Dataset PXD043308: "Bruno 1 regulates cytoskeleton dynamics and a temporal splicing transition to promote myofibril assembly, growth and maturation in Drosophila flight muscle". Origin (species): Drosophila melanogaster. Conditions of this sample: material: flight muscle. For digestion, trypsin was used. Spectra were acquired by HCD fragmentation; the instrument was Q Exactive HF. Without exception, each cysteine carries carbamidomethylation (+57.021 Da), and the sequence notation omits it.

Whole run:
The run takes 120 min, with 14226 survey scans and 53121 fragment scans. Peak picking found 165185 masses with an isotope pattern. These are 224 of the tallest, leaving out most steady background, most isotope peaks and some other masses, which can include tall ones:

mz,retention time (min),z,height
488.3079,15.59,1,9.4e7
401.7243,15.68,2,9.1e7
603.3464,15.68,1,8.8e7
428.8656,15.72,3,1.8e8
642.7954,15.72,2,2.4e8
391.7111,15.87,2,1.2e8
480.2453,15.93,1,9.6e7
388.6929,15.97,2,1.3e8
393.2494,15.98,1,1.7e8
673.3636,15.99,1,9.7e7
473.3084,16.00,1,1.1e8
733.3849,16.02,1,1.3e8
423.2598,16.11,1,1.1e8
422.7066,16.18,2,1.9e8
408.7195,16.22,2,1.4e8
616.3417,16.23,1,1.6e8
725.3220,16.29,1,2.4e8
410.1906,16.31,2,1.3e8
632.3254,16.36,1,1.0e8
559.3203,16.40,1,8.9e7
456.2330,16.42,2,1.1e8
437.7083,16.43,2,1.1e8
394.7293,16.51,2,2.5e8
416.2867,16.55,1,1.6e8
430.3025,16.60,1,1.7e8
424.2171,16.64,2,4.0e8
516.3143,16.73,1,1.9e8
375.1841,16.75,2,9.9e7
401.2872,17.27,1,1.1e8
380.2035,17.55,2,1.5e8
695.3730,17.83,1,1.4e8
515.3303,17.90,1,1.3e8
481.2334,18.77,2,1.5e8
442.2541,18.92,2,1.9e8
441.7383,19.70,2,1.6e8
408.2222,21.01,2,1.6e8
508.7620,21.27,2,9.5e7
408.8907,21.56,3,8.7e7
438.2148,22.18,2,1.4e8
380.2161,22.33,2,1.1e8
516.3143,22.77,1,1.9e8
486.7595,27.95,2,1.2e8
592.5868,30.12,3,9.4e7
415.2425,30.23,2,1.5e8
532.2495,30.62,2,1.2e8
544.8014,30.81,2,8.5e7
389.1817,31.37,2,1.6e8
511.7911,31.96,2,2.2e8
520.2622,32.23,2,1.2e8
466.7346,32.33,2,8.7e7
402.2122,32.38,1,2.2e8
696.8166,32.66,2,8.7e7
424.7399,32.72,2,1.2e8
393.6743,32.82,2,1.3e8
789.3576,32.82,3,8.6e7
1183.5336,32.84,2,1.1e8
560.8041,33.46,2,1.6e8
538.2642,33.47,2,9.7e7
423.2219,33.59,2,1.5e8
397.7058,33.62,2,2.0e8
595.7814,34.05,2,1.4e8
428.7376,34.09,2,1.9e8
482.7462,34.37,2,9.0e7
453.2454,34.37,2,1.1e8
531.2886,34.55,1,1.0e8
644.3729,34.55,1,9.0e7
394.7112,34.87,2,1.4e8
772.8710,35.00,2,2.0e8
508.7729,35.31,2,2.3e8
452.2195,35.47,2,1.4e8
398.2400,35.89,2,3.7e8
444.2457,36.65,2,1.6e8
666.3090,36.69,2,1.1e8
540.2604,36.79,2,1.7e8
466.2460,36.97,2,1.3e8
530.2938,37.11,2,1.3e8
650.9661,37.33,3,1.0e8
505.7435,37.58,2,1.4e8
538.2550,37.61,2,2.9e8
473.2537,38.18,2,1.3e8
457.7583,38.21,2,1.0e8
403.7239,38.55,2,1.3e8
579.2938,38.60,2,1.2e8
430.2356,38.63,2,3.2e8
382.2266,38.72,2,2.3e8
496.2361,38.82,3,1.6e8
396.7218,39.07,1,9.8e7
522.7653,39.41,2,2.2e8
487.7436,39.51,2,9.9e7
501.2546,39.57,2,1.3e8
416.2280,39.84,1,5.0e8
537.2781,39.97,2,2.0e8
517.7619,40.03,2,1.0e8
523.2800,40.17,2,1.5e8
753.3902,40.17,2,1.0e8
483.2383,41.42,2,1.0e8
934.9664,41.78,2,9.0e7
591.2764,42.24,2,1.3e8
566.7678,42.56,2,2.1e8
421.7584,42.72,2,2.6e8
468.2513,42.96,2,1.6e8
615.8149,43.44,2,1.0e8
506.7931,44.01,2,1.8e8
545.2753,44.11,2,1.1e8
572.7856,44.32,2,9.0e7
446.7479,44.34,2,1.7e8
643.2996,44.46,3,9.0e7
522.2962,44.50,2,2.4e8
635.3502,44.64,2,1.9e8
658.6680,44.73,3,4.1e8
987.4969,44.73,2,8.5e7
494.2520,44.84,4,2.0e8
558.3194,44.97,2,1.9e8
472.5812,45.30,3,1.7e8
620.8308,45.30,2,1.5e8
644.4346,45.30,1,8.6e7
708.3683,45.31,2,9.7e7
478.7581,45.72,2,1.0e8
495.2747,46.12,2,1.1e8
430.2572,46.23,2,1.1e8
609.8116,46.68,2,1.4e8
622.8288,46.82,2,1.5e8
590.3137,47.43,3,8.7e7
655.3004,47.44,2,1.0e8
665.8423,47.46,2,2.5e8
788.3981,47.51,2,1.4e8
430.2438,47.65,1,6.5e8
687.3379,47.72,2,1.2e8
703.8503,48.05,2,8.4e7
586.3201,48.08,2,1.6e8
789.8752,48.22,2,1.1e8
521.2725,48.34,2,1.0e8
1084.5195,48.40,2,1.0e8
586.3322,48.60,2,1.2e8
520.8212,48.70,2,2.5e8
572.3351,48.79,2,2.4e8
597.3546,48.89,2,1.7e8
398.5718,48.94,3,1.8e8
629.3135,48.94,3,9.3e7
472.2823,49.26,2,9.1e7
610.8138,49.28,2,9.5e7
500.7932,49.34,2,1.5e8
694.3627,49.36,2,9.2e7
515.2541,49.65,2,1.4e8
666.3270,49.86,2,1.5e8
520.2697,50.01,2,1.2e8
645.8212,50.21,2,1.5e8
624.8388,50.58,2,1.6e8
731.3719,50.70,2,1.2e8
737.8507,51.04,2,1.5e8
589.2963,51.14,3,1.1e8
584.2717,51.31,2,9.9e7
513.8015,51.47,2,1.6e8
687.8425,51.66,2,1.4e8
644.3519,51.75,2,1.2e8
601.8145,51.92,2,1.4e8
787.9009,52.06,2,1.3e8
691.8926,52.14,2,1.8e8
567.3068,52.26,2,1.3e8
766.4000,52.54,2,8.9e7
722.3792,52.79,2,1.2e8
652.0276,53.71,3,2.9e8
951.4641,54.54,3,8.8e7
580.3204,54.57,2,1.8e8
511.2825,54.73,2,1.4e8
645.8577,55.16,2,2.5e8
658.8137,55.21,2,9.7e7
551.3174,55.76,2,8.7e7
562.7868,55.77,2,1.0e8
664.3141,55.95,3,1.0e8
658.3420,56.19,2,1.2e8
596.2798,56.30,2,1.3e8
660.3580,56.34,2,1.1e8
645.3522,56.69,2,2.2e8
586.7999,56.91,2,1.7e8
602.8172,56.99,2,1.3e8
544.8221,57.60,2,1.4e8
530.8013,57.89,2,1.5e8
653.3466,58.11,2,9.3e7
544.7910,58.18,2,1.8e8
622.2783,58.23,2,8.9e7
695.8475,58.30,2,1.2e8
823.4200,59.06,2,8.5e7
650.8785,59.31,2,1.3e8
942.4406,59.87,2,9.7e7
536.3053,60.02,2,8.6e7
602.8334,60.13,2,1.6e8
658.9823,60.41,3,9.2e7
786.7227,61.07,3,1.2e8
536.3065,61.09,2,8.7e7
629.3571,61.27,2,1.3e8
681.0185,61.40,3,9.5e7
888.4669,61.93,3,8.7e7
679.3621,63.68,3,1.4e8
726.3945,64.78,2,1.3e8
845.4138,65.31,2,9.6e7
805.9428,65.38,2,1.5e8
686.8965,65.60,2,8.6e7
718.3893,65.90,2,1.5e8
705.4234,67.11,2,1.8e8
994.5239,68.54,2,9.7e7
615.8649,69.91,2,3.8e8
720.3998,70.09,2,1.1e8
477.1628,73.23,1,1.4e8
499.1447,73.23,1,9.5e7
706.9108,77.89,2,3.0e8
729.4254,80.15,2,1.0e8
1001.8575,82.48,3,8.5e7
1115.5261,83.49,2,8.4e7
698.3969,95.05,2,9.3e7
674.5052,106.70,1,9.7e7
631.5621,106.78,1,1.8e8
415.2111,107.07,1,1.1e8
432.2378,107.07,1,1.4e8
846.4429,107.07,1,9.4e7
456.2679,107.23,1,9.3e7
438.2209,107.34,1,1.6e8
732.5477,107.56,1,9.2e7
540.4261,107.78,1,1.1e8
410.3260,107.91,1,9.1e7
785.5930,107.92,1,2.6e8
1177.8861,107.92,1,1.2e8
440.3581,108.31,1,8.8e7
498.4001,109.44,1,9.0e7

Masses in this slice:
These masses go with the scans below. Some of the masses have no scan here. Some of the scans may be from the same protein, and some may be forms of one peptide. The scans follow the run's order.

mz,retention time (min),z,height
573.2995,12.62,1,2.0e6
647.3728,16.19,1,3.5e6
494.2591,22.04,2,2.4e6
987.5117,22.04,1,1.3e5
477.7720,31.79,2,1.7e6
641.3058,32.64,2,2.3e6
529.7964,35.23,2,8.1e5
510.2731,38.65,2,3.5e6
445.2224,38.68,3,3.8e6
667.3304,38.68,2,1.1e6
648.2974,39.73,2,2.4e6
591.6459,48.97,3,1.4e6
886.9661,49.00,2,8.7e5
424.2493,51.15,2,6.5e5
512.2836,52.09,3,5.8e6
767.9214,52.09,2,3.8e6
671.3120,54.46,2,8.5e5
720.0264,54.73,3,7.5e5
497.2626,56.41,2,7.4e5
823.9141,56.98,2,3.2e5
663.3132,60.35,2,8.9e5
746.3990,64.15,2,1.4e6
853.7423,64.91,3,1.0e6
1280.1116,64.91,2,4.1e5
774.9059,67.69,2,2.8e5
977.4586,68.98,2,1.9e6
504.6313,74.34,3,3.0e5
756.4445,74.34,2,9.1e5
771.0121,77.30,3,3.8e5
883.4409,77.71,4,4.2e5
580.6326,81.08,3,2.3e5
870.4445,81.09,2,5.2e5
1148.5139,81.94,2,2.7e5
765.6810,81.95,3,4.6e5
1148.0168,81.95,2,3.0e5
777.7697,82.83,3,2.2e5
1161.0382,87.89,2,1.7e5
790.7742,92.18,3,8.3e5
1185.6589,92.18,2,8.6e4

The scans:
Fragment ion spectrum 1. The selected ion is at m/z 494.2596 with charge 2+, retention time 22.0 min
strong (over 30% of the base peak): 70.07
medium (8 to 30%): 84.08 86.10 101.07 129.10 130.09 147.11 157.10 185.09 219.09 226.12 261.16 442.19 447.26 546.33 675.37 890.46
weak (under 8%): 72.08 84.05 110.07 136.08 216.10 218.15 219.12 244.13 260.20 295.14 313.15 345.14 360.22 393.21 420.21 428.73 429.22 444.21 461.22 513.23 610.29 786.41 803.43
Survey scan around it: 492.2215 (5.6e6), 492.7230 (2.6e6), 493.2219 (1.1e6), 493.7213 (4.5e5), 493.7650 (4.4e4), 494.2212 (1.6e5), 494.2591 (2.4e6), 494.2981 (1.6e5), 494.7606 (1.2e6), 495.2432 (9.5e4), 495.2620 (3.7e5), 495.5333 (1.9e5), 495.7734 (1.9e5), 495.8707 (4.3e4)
Sequence: PSQEVSVNK (confidence 99%)
Peak labels:
  70.07 P immonium
  72.08 V immonium
  84.05 E-H2O immonium
  84.08 K-NH3 immonium
  101.07 Q immonium
  129.10 y1-H2O+
  130.09 y1-NH3+
  147.11 y1+
  157.10 a2+
  185.09 b2+
  216.10 SQ internal
  244.13 y2-NH3+
  261.16 y2+
  295.14 b3-H2O+
  313.15 b3+
  345.14 SQE internal
  360.22 y3+
  393.21 y7-H2O++
  442.19 b4+
  444.21 SQEV internal
  447.26 y4+
  546.33 y5+
  610.29 b6-H2O+
  675.37 y6+
  786.41 y7-NH3+
  803.43 y7+
  890.46 y8+

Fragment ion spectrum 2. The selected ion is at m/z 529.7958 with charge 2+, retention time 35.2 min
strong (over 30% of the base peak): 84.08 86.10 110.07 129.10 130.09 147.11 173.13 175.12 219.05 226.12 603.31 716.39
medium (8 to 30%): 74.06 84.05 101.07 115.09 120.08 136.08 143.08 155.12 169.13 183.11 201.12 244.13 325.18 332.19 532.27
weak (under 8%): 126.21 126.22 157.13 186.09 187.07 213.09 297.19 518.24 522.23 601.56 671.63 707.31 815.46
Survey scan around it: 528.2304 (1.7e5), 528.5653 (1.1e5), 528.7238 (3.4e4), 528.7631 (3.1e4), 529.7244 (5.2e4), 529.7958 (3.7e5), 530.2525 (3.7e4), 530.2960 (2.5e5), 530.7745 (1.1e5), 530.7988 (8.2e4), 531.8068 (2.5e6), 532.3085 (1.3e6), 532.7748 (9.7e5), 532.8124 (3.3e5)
Sequence: AATVLAAENAK (confidence 99%)
Peak labels:
  74.06 T immonium
  84.05 E-H2O immonium
  84.08 K-NH3 immonium
  86.10 L/I immonium
  115.09 a2+
  129.10 y1-H2O+
  130.09 y1-NH3+
  143.08 b2+
  147.11 y1+
  186.09 NA internal
  201.12 y2-NH3+
  226.12 b3-H2O+
  244.13 b3+
  325.18 b4-H2O+
  332.19 y3+
  532.27 y5+
  603.31 y6+
  716.39 y7+
  815.46 y8+

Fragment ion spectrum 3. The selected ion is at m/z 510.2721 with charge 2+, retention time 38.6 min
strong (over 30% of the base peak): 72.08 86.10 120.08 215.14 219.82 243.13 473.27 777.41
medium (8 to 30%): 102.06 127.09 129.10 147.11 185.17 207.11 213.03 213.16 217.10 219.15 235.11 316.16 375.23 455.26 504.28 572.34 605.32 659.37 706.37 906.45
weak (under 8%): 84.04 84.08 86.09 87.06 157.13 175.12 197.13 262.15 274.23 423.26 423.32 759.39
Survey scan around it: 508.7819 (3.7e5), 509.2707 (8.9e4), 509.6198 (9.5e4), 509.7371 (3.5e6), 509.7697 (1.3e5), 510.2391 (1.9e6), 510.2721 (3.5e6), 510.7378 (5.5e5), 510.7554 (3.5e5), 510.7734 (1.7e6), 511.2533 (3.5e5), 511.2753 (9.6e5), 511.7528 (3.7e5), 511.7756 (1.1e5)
Sequence: LEATTELSR (confidence 99%)
Peak labels:
  84.04 E-H2O immonium
  86.10 L/I immonium
  102.06 E immonium
  175.12 y1+
  215.14 a2+
  243.13 b2+
  262.15 y2+
  375.23 y3+
  504.28 y4+
  605.32 y5+
  706.37 y6+
  759.39 y7-H2O+
  777.41 y7+
  906.45 y8+

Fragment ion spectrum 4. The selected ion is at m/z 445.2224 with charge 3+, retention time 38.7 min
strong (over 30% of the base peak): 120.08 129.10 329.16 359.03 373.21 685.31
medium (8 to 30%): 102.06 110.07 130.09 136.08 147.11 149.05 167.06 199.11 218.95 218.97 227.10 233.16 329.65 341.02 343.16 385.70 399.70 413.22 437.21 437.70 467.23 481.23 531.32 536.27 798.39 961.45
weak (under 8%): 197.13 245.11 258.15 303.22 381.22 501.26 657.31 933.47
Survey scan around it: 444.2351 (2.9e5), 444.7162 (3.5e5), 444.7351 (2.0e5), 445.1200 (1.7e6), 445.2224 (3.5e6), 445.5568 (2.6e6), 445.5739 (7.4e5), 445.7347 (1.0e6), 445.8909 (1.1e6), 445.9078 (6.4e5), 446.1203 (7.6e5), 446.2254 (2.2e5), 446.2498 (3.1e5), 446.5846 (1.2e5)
Sequence: FDREHLYPEK (confidence 90%)
Peak labels:
  102.06 E immonium
  110.07 H immonium
  120.08 F immonium
  129.10 y1-H2O+
  130.09 y1-NH3+
  136.08 Y immonium
  147.11 y1+
  199.11 PE-CO internal
  227.10 PE internal
  258.15 y2-H2O+
  343.16 b5++
  373.21 y3+
  399.70 b6++
  481.23 b7++
  536.27 y4+
  657.31 a5+
  685.31 b5+
  798.39 b6+
  961.45 b7+

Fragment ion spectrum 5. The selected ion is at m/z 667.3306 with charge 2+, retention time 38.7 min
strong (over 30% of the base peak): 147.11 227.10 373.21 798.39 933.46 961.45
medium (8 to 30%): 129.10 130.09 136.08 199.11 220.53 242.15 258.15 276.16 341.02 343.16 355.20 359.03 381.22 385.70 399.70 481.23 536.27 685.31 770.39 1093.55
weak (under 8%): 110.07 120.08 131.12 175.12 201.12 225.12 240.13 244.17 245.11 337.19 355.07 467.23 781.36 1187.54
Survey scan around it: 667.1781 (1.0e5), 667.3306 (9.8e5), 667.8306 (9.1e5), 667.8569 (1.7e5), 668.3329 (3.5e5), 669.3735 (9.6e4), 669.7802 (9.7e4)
Same neutral mass as scan 4, at another charge and at about the same time. Shared peaks include scan 4's b5++, b6+, b6++, b7+, b7++, y1+, y3+ and y4+.
Sequence: FDREHLYPEK (confidence 99%)
Peak labels:
  110.07 H immonium
  120.08 F immonium
  129.10 y1-H2O+
  130.09 y1-NH3+
  136.08 Y immonium
  147.11 y1+
  199.11 PE-CO internal
  227.10 PE internal
  258.15 y2-H2O+
  276.16 y2+
  343.16 b5++
  355.20 y3-H2O+
  373.21 y3+
  399.70 b6++
  481.23 b7++
  536.27 y4+
  685.31 b5+
  770.39 a6+
  781.36 b6-NH3+
  798.39 b6+
  933.46 a7+
  961.45 b7+
  1187.54 b9+

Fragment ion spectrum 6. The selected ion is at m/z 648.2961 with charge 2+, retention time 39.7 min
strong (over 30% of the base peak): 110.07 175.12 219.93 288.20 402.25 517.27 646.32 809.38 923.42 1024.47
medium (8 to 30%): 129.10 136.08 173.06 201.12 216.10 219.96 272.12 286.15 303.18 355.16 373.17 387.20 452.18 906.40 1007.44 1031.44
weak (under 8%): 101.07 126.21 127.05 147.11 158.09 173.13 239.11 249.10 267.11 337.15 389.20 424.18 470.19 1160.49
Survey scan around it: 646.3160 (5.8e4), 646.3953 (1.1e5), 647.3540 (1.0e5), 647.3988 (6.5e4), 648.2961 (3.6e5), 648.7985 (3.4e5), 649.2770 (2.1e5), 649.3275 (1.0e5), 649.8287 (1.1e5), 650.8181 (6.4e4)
Sequence: GDVTNYEDVQR (confidence 99%)
Peak labels:
  101.07 Q immonium
  136.08 Y immonium
  158.09 y1-NH3+
  173.06 b2+
  173.13 VT-CO internal
  175.12 y1+
  201.12 VT internal
  216.10 TN internal
  272.12 b3+
  286.15 y2-NH3+
  303.18 y2+
  355.16 b4-H2O+
  373.17 b4+
  402.25 y3+
  470.19 b5-NH3+
  517.27 y4+
  646.32 y5+
  809.38 y6+
  906.40 y7-NH3+
  923.42 y7+
  1007.44 y8-NH3+
  1024.47 y8+

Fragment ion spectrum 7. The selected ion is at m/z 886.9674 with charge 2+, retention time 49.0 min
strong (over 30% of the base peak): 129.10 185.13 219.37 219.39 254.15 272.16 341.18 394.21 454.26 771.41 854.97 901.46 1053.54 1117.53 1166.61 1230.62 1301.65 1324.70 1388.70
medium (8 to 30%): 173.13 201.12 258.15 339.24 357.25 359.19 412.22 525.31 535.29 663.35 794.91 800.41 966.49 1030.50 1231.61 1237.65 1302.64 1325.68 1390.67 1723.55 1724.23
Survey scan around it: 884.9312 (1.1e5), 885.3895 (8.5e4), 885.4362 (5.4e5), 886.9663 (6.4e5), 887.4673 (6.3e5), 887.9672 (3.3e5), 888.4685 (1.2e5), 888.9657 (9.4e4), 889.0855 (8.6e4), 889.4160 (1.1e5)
Sequence: IASLSALSETHQM(+15.99)LQK (confidence 99%)
Peak labels:
  129.10 y1-H2O+
  173.13 SL-CO internal
  185.13 b2+
  201.12 SL internal
  254.15 b3-H2O+
  258.15 y2-NH3+
  272.16 b3+
  359.19 ASLS internal
  454.26 b5-H2O+
  525.31 b6-H2O+
  535.29 y4+
  663.35 y5+
  794.91 y14++
  800.41 y6+
  854.97 p-CH4SO++
  901.46 y7+
  1030.50 y8+
  1053.54 y9-CH4SO+
  1117.53 y9+
  1166.61 y10-CH4SO+
  1230.62 y10+
  1301.65 y11+
  1388.70 y12+

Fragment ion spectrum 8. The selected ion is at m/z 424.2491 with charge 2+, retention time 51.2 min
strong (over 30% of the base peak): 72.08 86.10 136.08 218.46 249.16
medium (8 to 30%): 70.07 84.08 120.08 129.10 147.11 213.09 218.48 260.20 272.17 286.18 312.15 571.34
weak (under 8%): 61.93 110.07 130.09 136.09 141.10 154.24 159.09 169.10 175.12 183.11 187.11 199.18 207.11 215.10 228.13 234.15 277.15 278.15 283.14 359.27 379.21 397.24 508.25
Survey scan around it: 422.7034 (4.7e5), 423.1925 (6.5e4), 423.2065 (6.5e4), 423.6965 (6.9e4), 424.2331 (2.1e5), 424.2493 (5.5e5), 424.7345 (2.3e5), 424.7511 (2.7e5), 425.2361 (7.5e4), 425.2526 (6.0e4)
Sequence: YLPDVLK (confidence 95%)
Peak labels:
  70.07 P immonium
  72.08 V immonium
  84.08 K-NH3 immonium
  86.10 L/I immonium
  129.10 y1-H2O+
  130.09 y1-NH3+
  136.08 Y immonium
  147.11 y1+
  187.11 DV-CO internal
  213.09 PD internal
  215.10 DV internal
  249.16 a2+
  260.20 y2+
  277.15 b2+
  286.18 y5++
  312.15 PDV internal
  359.27 y3+
  571.34 y5+

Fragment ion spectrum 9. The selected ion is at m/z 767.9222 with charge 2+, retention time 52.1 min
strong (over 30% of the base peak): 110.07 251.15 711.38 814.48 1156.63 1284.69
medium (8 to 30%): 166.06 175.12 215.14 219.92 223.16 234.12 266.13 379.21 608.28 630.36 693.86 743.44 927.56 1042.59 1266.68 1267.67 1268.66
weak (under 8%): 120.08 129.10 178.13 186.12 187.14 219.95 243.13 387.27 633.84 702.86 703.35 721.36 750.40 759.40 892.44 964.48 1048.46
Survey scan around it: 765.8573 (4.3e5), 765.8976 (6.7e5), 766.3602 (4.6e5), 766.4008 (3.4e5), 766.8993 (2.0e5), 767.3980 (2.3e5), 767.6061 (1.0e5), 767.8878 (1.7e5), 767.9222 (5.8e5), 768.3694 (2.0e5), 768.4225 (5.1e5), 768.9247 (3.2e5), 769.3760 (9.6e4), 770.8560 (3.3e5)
Sequence: LHQNDIAINELVR (confidence 99%)
Peak labels:
  110.07 H immonium
  175.12 y1+
  215.14 EL-CO internal
  223.16 a2+
  243.13 EL internal
  251.15 b2+
  266.13 HQ internal
  379.21 b3+
  387.27 y3+
  608.28 b5+
  630.36 y5+
  633.84 y11-H2O++
  702.86 y12-NH3++
  703.35 b6-H2O+
  711.38 y12++
  721.36 b6+
  743.44 y6+
  759.40 p-NH3++
  814.48 y7+
  927.56 y8+
  1042.59 y9+
  1156.63 y10+
  1266.68 y11-H2O+
  1267.67 y11-NH3+
  1284.69 y11+

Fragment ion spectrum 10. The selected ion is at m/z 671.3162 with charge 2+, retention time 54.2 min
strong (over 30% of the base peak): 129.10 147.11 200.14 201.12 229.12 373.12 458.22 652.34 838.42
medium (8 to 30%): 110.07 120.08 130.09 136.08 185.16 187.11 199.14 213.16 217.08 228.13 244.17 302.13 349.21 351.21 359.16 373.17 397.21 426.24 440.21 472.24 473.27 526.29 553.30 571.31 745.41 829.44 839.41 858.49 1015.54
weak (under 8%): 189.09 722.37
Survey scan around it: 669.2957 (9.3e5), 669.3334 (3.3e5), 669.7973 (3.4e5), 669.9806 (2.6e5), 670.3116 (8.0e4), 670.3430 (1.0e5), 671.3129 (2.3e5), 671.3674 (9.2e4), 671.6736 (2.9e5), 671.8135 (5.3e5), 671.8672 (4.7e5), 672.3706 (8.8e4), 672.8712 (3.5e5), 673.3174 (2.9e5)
Sequence: ENM(+15.99)LGEPGFGFK (confidence 90%)
Peak labels:
  120.08 F immonium
  129.10 y1-H2O+
  130.09 y1-NH3+
  147.11 y1+
  351.21 y3+
  373.12 b3-H2O+
  397.21 LGEP internal
  440.21 b4-CH4SO+
  652.34 y6+
  838.42 y8+

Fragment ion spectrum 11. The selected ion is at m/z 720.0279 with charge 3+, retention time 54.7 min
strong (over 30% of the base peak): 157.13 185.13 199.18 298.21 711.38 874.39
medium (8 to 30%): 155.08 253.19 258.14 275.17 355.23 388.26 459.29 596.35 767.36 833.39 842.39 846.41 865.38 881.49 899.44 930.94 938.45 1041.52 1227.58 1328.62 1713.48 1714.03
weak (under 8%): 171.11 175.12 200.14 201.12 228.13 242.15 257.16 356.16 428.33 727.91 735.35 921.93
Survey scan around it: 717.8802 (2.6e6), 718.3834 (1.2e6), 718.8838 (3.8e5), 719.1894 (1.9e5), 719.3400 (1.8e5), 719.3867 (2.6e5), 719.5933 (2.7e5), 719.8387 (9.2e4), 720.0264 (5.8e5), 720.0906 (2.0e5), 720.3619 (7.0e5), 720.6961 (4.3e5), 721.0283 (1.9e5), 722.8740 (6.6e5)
Sequence: IAIIGGTGM(+15.99)TGECAVDHALQK (confidence 99%)
Peak labels:
  157.13 a2+
  171.11 IG internal
  185.13 b2+
  228.13 IGG internal
  242.15 LQ internal
  257.16 y2-H2O+
  258.14 y2-NH3+
  275.17 y2+
  298.21 b3+
  355.23 AIIG internal
  388.26 y3+
  459.29 y4+
  596.35 y5+
  711.38 y6+
  842.39 y17-CH4SO++
  874.39 y17++
  881.49 y8+
  921.93 y18-H2O++
  930.94 y18++
  1041.52 y9+
  1227.58 y11+

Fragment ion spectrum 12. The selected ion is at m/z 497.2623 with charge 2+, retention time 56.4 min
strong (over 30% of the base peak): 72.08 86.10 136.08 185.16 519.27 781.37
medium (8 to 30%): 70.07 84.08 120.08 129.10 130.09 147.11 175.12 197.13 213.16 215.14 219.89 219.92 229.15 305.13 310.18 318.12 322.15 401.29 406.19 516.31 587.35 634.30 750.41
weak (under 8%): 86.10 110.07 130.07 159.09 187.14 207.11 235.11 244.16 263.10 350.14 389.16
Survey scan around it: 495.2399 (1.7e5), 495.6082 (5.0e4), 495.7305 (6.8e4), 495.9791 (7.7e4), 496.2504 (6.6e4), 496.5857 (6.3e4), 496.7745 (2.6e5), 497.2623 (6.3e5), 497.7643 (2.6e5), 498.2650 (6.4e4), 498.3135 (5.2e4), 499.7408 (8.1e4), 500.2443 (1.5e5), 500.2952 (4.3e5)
Sequence: LVFDLACR (confidence 99%)
Peak labels:
  72.08 V immonium
  86.10 L/I immonium
  120.08 F immonium
  175.12 y1+
  185.16 a2+
  213.16 b2+
  235.11 FD-CO internal
  263.10 FD internal
  318.12 y2-NH3+
  389.16 y3-NH3+
  406.19 y3+
  519.27 y4+
  634.30 y5+
  781.37 y6+

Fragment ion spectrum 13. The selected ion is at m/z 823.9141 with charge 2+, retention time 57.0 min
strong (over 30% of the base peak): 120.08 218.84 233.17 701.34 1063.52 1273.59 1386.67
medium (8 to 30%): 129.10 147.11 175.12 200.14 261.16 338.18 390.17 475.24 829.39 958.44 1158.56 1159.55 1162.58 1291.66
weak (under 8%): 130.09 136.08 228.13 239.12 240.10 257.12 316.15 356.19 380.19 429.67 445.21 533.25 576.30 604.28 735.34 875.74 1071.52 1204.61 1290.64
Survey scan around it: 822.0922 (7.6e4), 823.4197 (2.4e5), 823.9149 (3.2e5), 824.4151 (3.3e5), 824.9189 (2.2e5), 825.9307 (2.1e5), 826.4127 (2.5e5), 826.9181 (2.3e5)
Sequence: FIIDSLEQPEHYR (confidence 99%)
Peak labels:
  120.08 F immonium
  136.08 Y immonium
  175.12 y1+
  233.17 a2+
  261.16 b2+
  316.15 IDS internal
  338.18 y2+
  475.24 y3+
  576.30 b5+
  604.28 y4+
  701.34 y5+
  829.39 y6+
  958.44 y7+
  1071.52 y8+
  1158.56 y9+
  1273.59 y10+
  1291.66 b11-H2O+
  1386.67 y11+
Probable second peptide in the scan: NIQQVGGTLTTWGDR, 2+, precursor 823.42. Ions: b2+ 228.13, b3+ 356.19, y4+ 533.25, y10+ 1063.52, y11+ 1162.58, y12+ 1290.64

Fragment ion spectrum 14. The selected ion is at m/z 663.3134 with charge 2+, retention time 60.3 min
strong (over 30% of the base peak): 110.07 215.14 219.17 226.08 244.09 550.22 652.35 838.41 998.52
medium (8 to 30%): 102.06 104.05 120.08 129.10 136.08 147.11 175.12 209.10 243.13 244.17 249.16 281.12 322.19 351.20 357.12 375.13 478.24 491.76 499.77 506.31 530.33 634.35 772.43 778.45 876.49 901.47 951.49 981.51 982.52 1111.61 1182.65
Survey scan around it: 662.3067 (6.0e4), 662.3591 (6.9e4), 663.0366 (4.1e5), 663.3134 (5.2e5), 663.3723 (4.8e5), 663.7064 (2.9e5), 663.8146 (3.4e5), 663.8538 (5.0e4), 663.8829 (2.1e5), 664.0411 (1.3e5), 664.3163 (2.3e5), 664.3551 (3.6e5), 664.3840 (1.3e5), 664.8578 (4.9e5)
Against scan 10, this peptide measures about 16.01 Da lighter. The peaks in common include that scan's y1+, y3+, y6+ and y8+.
Sequence: ENMLGEPGFGFK (confidence 99%)
Peak labels:
  102.06 a1+
  104.05 M immonium
  120.08 F immonium
  129.10 y1-H2O+
  147.11 y1+
  226.08 b2-H2O+
  244.09 b2+
  351.20 y3+
  357.12 b3-H2O+
  375.13 b3+
  652.35 y6+
  838.41 y8+
  951.49 y9+

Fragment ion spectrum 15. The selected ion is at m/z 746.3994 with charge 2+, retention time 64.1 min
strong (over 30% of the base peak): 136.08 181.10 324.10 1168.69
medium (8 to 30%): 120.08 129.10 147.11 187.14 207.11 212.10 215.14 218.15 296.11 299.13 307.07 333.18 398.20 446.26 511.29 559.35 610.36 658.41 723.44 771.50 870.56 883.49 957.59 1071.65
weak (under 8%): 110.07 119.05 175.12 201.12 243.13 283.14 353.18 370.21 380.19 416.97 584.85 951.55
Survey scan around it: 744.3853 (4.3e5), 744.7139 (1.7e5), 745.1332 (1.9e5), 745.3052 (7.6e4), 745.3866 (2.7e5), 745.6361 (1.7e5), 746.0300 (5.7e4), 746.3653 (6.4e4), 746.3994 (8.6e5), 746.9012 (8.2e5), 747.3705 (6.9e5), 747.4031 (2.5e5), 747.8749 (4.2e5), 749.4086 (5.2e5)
Sequence: YCPNSVLVIIDAK (confidence 99%)
Peak labels:
  129.10 y1-H2O+
  136.08 Y immonium
  147.11 y1+
  201.12 y2-NH3+
  212.10 PN internal
  218.15 y2+
  296.11 a2+
  299.13 PNS internal
  324.10 b2+
  333.18 y3+
  398.20 PNSV internal
  446.26 y4+
  511.29 PNSVL internal
  559.35 y5+
  584.85 y11++
  610.36 PNSVLV internal
  658.41 y6+
  771.50 y7+
  870.56 y8+
  957.59 y9+
  1071.65 y10+
  1168.69 y11+

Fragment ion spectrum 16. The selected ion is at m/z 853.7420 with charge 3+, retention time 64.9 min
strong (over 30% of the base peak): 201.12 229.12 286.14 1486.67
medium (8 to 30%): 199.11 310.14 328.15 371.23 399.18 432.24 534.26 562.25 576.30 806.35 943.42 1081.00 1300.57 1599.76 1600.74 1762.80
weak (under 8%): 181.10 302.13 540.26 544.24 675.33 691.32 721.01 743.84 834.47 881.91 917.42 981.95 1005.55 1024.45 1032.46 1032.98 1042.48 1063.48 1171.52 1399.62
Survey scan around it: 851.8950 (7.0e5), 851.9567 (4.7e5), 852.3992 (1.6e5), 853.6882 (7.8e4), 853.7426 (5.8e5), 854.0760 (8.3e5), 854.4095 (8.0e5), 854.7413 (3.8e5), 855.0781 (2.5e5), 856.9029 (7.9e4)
Sequence: DLGLPTEAYISVEEVHDDGSPTSK (confidence 99%)
Peak labels:
  181.10 PT-H2O internal
  199.11 PT internal
  201.12 a2+
  229.12 b2+
  286.14 b3+
  302.13 TEA internal
  310.14 PTE-H2O internal
  328.15 PTE internal
  432.24 y4+
  562.25 PTEAY internal
  576.30 y6+
  675.33 PTEAYI internal
  691.32 y7+
  743.84 y14++
  806.35 y8+
  881.91 y16++
  917.42 y17++
  943.42 y9+
  981.95 y18++
  1024.45 y10-H2O+
  1032.46 y19++
  1042.48 y10+
  1081.00 y20++
  1171.52 y11+
  1300.57 y12+
  1399.62 y13+
  1486.67 y14+
  1599.76 y15+
  1762.80 y16+

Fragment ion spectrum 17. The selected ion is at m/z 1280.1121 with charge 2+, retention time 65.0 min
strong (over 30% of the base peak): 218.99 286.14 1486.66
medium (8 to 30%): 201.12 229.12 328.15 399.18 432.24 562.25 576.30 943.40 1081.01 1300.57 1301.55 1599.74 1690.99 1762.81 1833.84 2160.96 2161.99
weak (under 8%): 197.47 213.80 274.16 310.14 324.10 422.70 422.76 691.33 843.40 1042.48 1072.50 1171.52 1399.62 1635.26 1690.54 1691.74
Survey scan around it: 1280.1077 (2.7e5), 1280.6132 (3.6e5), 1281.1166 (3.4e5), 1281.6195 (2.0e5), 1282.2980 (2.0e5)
The same neutral mass as scan 16, in a different charge state and at about the same time. Recurring here: that scan's y10+, y11+, y12+, y13+, y14+, y15+, y16+ and y20++.
Sequence: DLGLPTEAYISVEEVHDDGSPTSK (confidence 99%)
Peak labels:
  201.12 a2+
  229.12 b2+
  286.14 b3+
  310.14 PTE-H2O internal
  328.15 PTE internal
  432.24 y4+
  562.25 PTEAY internal
  576.30 y6+
  691.33 y7+
  943.40 y9+
  1042.48 y10+
  1081.01 y20++
  1171.52 y11+
  1300.57 y12+
  1399.62 y13+
  1486.66 y14+
  1599.74 y15+
  1762.81 y16+
  1833.84 y17+

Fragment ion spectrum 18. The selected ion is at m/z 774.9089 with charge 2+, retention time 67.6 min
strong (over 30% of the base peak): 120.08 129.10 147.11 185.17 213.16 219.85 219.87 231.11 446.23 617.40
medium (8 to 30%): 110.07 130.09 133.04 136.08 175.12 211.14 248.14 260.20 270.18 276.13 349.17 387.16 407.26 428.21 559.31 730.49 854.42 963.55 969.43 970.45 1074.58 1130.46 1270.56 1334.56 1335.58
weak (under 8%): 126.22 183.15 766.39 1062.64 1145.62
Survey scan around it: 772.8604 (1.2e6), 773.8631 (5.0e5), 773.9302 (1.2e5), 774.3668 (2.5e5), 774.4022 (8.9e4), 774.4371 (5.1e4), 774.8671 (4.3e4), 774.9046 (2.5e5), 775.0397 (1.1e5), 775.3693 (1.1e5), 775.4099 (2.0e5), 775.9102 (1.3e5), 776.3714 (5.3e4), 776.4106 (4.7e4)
Sequence: QFQADNDLPIFLK (confidence 99%)
Peak labels:
  120.08 F immonium
  129.10 y1-H2O+
  130.09 y1-NH3+
  147.11 y1+
  248.14 a2+
  260.20 y2+
  276.13 b2+
  387.16 b3-NH3+
  407.26 y3+
  617.40 y5+
  730.49 y6+
  766.39 p-NH3++
  1074.58 y9+
  1145.62 y10+

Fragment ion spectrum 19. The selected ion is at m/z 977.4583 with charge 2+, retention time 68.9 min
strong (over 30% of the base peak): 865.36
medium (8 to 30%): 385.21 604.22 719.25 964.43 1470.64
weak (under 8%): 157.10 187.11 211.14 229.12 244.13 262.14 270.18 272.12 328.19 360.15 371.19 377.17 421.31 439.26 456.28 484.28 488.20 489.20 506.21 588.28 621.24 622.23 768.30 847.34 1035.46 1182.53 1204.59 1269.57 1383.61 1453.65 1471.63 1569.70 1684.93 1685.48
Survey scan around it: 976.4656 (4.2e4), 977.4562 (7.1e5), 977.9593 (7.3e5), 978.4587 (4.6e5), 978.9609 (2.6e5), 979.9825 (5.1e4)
Sequence: GVLDVSNSFAVPFDEDDK (confidence 99%)
Peak labels:
  157.10 b2+
  187.11 VS internal
  229.12 LD internal
  244.13 y2-H2O+
  262.14 y2+
  270.18 b3+
  328.19 VLD internal
  360.15 PFD internal
  377.17 y3+
  385.21 b4+
  456.28 a5+
  484.28 b5+
  488.20 y4-H2O+
  506.21 y4+
  604.22 PFDED internal
  621.24 y5+
  719.25 PFDEDD internal
  768.30 y6+
  847.34 y7-H2O+
  865.36 y7+
  964.43 y8+
  1035.46 y9+
  1182.53 y10+
  1269.57 y11+
  1383.61 y12+
  1470.64 y13+
  1569.70 y14+

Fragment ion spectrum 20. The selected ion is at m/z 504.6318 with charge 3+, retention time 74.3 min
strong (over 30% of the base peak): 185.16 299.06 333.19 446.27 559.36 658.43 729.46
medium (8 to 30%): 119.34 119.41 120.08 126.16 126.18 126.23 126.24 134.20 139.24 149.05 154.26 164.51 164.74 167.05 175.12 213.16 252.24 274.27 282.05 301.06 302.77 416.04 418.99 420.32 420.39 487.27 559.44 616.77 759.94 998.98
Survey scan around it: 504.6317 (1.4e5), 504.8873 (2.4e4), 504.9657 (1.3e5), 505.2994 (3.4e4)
Sequence: VIEGVDAVAVILGTR (confidence 99%)
Peak labels:
  175.12 y1+
  185.16 a2+
  213.16 b2+
  333.19 y3+
  446.27 y4+
  559.36 y5+
  658.43 y6+
  729.46 y7+

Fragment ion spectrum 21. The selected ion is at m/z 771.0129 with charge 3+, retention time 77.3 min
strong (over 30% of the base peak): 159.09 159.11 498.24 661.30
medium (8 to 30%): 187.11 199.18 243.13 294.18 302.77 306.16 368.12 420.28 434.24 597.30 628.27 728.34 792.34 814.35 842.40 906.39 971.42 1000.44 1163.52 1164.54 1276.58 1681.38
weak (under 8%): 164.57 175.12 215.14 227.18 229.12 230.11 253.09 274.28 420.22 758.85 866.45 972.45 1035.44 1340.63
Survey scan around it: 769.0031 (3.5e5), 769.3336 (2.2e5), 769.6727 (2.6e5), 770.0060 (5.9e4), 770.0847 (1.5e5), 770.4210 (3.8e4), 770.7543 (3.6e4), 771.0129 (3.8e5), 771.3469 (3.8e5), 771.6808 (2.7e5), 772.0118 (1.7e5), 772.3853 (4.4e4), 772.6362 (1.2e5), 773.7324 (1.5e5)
Sequence: SVWFLDHDYLENMYGM(+15.99)FK (confidence 99%)
Peak labels:
  159.09 W immonium
  159.11 a2+
  187.11 b2+
  215.14 LE-CO internal
  229.12 LD internal
  243.13 LE internal
  253.09 DH internal
  294.18 y2+
  434.24 y4-CH4SO+
  498.24 y4+
  597.30 y5-CH4SO+
  661.30 y5+
  728.34 y6-CH4SO+
  792.34 y6+
  906.39 y7+
  971.42 y8-CH4SO+
  1000.44 b8+
  1035.44 y8+
  1163.52 b9+
  1276.58 b10+

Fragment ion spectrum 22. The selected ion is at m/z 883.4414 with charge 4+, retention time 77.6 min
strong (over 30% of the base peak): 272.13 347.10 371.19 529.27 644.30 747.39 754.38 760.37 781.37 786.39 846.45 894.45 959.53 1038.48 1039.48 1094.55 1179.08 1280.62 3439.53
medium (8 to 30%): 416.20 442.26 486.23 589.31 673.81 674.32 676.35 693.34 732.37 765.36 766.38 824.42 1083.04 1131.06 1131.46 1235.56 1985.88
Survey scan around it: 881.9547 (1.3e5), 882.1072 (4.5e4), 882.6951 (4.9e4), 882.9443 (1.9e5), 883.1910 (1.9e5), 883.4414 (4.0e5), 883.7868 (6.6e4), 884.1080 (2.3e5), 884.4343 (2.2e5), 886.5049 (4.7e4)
Sequence: ACDLDWIAILPPHIADEPATAYTVLHDEAPGR via the M+3 peak (confidence 60%)
Peak labels:
  347.10 b3+
  486.23 DWIA internal
  529.27 y5+
  644.30 y6+
  781.37 y7+
  786.39 y22+++
  894.45 y8+
  1094.55 y10+
  1179.08 y22++

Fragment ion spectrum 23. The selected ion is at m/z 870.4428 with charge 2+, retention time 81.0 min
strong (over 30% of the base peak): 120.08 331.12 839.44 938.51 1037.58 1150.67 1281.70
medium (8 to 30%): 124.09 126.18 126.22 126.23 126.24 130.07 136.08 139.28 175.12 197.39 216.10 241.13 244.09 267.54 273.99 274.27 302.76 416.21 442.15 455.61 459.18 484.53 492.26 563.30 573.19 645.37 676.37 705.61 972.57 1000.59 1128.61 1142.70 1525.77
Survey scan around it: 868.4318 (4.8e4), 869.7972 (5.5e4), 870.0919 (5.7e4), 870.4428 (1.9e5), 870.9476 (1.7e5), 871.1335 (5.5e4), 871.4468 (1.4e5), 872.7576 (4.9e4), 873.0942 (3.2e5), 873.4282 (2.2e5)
Sequence: TNDQMLVVYLASMVR (confidence 99%)
Peak labels:
  136.08 Y immonium
  175.12 y1+
  216.10 b2+
  244.09 DQ internal
  331.12 b3+
  459.18 b4+
  492.26 y4+
  563.30 y5+
  676.37 y6+
  839.44 y7+
  938.51 y8+
  1037.58 y9+
  1150.67 y10+
  1281.70 y11+

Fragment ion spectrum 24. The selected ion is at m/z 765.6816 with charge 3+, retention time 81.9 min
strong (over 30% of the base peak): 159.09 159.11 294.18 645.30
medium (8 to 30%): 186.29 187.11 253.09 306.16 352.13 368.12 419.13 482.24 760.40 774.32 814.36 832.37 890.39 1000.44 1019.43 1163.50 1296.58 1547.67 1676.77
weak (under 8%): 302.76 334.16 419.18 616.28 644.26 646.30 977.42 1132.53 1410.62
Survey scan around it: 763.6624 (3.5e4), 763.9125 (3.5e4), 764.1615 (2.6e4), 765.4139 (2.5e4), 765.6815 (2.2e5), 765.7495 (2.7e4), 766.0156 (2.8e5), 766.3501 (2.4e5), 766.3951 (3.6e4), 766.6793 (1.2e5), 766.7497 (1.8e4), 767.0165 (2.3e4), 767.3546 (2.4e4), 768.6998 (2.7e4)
Against scan 21, the neutral mass is about 15.99 Da lighter. Shared peaks include that scan's b2+, b8+, b9+ and y2+. Shifted by that mass: that scan's y4+ to 482.24, y5+ to 645.30, y7+ to 890.39, y8+ to 1019.43.
Sequence: SVWFLDHDYLENMYGMFK (confidence 99%)
Peak labels:
  159.09 W immonium
  159.11 a2+
  187.11 b2+
  294.18 y2+
  306.16 WF-CO internal
  334.16 WF internal
  352.13 MYG internal
  368.12 DHD internal
  482.24 y4+
  645.30 y5+
  774.32 y12++
  890.39 y7+
  1000.44 b8+
  1019.43 y8+
  1132.53 y9+
  1163.50 b9+
  1410.62 y11+
  1547.67 y12+

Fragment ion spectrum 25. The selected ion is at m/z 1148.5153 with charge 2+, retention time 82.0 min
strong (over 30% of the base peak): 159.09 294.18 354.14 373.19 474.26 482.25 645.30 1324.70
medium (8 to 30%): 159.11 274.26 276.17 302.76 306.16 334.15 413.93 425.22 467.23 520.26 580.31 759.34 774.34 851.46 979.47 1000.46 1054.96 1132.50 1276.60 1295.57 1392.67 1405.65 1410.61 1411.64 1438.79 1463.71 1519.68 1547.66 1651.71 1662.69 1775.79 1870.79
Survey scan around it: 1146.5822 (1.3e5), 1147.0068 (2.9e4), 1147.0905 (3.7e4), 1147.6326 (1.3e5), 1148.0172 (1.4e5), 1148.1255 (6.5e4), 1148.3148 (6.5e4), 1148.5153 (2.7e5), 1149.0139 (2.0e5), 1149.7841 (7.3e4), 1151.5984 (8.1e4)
Sequence: SVWFLDHDYLENMYGMFK via the M+1 peak (confidence 99%)
Peak labels:
  159.09 W immonium
  159.11 a2+
  276.17 y2-H2O+
  294.18 y2+
  306.16 WF-CO internal
  334.15 WF internal
  373.19 b3+
  425.22 y3+
  482.25 y4+
  520.26 b4+
  645.30 y5+
  774.34 y12++
  1000.46 b8+
  1054.96 y16++
  1132.50 y9+
  1276.60 b10+
  1295.57 y10+
  1405.65 b11+
  1410.61 y11+
  1519.68 b12+
  1547.66 y12+
  1662.69 y13+
  1775.79 y14+
  1870.79 b15+

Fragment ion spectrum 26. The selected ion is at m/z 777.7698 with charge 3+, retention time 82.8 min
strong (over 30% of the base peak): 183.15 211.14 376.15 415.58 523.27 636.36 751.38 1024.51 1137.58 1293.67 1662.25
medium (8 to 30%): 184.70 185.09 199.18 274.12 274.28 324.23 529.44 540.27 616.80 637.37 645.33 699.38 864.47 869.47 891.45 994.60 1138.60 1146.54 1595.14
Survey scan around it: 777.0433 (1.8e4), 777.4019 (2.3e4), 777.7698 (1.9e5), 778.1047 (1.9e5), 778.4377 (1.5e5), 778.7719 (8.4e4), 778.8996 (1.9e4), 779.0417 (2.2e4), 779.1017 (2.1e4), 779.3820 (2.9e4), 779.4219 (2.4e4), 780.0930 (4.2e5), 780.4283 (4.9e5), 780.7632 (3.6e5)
Sequence: LIPLLPDYIGVLCIDLPGHGR (confidence 45%); else LIPLLPDYLGVLCIDLPGHGR (confidence 45%)
Peak labels (first sequence):
  183.15 IP-CO internal
  199.18 a2+
  211.14 IP internal
  274.12 LC internal
  324.23 b3+
  376.15 PDY internal
  523.27 y5+
  636.36 y6+
  645.33 PDYIGV internal
  751.38 y7+
  864.47 y8+
  891.45 y16++
  1024.51 y9+
  1137.58 y10+
  1293.67 y12+

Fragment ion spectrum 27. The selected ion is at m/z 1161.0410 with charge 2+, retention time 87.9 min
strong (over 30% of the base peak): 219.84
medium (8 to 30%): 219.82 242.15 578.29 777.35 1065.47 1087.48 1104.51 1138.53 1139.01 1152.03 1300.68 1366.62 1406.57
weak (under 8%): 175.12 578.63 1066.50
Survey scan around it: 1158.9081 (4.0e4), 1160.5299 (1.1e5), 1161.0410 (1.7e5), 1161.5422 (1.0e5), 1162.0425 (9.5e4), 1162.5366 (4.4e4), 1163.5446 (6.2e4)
Sequence: unassigned

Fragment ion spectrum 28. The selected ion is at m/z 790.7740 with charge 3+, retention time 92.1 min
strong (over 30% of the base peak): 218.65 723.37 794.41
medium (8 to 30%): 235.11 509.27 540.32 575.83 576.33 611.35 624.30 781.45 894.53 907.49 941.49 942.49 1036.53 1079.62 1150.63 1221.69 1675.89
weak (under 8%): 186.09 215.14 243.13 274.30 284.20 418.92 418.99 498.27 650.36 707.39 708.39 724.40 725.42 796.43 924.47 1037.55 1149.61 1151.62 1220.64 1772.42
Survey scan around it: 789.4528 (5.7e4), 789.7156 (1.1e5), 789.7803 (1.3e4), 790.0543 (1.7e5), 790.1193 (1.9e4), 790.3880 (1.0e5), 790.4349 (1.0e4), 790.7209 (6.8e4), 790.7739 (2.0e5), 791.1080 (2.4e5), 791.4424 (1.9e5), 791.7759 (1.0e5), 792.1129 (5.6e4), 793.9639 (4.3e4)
Sequence: IGIAGQALGIGQAALELAVDYAQK (confidence 99%)
Peak labels:
  186.09 GQ internal
  215.14 LE-CO internal
  235.11 YA internal
  243.13 LE internal
  284.20 b3+
  509.27 y4+
  540.32 b6+
  611.35 b7+
  624.30 y5+
  723.37 y6+
  781.45 b9+
  794.41 y7+
  894.53 b10+
  907.49 y8+
  1036.53 y9+
  1079.62 b12+
  1149.61 y10+
  1220.64 y11+
  1221.69 b14+

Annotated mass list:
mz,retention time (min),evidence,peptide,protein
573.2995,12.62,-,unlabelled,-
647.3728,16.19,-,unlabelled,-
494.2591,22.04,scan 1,PSQEVSVNK,Rpn8
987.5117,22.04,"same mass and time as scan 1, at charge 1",PSQEVSVNK,Rpn8
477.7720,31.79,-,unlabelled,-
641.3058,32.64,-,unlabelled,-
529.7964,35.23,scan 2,AATVLAAENAK,HemK1
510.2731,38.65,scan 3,LEATTELSR,BVR
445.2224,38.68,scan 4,FDREHLYPEK,Arc42
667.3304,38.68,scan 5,FDREHLYPEK,Arc42
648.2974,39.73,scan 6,GDVTNYEDVQR,BVR
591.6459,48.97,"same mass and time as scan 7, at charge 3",IASLSALSETHQM(+15.99)LQK,Arc42
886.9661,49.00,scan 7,IASLSALSETHQM(+15.99)LQK,Arc42
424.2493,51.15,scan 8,YLPDVLK,HemK1
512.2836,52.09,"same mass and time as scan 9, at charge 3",LHQNDIAINELVR,Rpn8
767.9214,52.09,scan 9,LHQNDIAINELVR,Rpn8
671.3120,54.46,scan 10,ENM(+15.99)LGEPGFGFK,Arc42
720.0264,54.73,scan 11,IAIIGGTGM(+15.99)TGECAVDHALQK,BVR
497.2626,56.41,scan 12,LVFDLACR,HemK1
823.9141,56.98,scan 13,FIIDSLEQPEHYR,BVR
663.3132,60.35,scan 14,ENMLGEPGFGFK,Arc42
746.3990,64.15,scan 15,YCPNSVLVIIDAK,Rpn8
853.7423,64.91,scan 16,DLGLPTEAYISVEEVHDDGSPTSK,Rpn8
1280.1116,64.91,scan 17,DLGLPTEAYISVEEVHDDGSPTSK,Rpn8
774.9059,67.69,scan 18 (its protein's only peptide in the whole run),QFQADNDLPIFLK,COX7AL (rests on one peptide)
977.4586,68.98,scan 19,GVLDVSNSFAVPFDEDDK,Rpn8
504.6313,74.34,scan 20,VIEGVDAVAVILGTR,BVR
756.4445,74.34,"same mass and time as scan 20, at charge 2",VIEGVDAVAVILGTR,BVR
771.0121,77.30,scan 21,SVWFLDHDYLENMYGM(+15.99)FK,Rpn8
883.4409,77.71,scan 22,ACDLDWIAILPPHIADEPATAYTVLHDEAPGR via the M+3 peak (uncertain),"BVR, if the peptide is right"
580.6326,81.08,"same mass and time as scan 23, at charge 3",TNDQMLVVYLASMVR,Rpn8
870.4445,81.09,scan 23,TNDQMLVVYLASMVR,Rpn8
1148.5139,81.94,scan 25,SVWFLDHDYLENMYGMFK via the M+1 peak,Rpn8
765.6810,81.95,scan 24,SVWFLDHDYLENMYGMFK,Rpn8
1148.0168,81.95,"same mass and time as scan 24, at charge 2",SVWFLDHDYLENMYGMFK,Rpn8
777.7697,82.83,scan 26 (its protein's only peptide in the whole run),LIPLLPDYIGVLCIDLPGHGR (I or L uncertain),IP11019p (Q4V4F9) (rests on one peptide)
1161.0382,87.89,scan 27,unlabelled,-
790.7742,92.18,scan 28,IGIAGQALGIGQAALELAVDYAQK,Arc42
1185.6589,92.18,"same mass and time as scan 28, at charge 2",IGIAGQALGIGQAALELAVDYAQK,Arc42

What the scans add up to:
- Scans 1, 9, 15, 16, 17, 19, 21, 23, 24 and 25: 7 peptides of 26S proteasome non-ATPase regulatory subunit 7 (Rpn8, P26270). These scans cover residues 2-10, 49-66, 69-86, 104-116, 118-130, 133-156 and 256-270 of its 338 residues.
- Scans 2, 8 and 12: 3 peptides of peptide chain release factor N(5)-glutamine methyltransferase (HemK1, Q95R65). These scans cover residues 185-195, 215-221 and 268-275 of its 328 residues.
- Scans 3, 6, 11, 13 and 20: 5 peptides of TA01656p1 (BVR, Q9VH72). These scans cover residues 4-24, 51-76, 79-87 and 180-192 of its 204 residues. Scan 22 may belong here too.
- Scans 4, 5, 7, 10, 14 and 28: 4 peptides of Short-chain specific acyl-CoA dehydrogenase, mitochondrial (Arc42, Q9VDT1). These scans cover residues 21-36, 53-62, 244-255 and 266-289 of its 405 residues.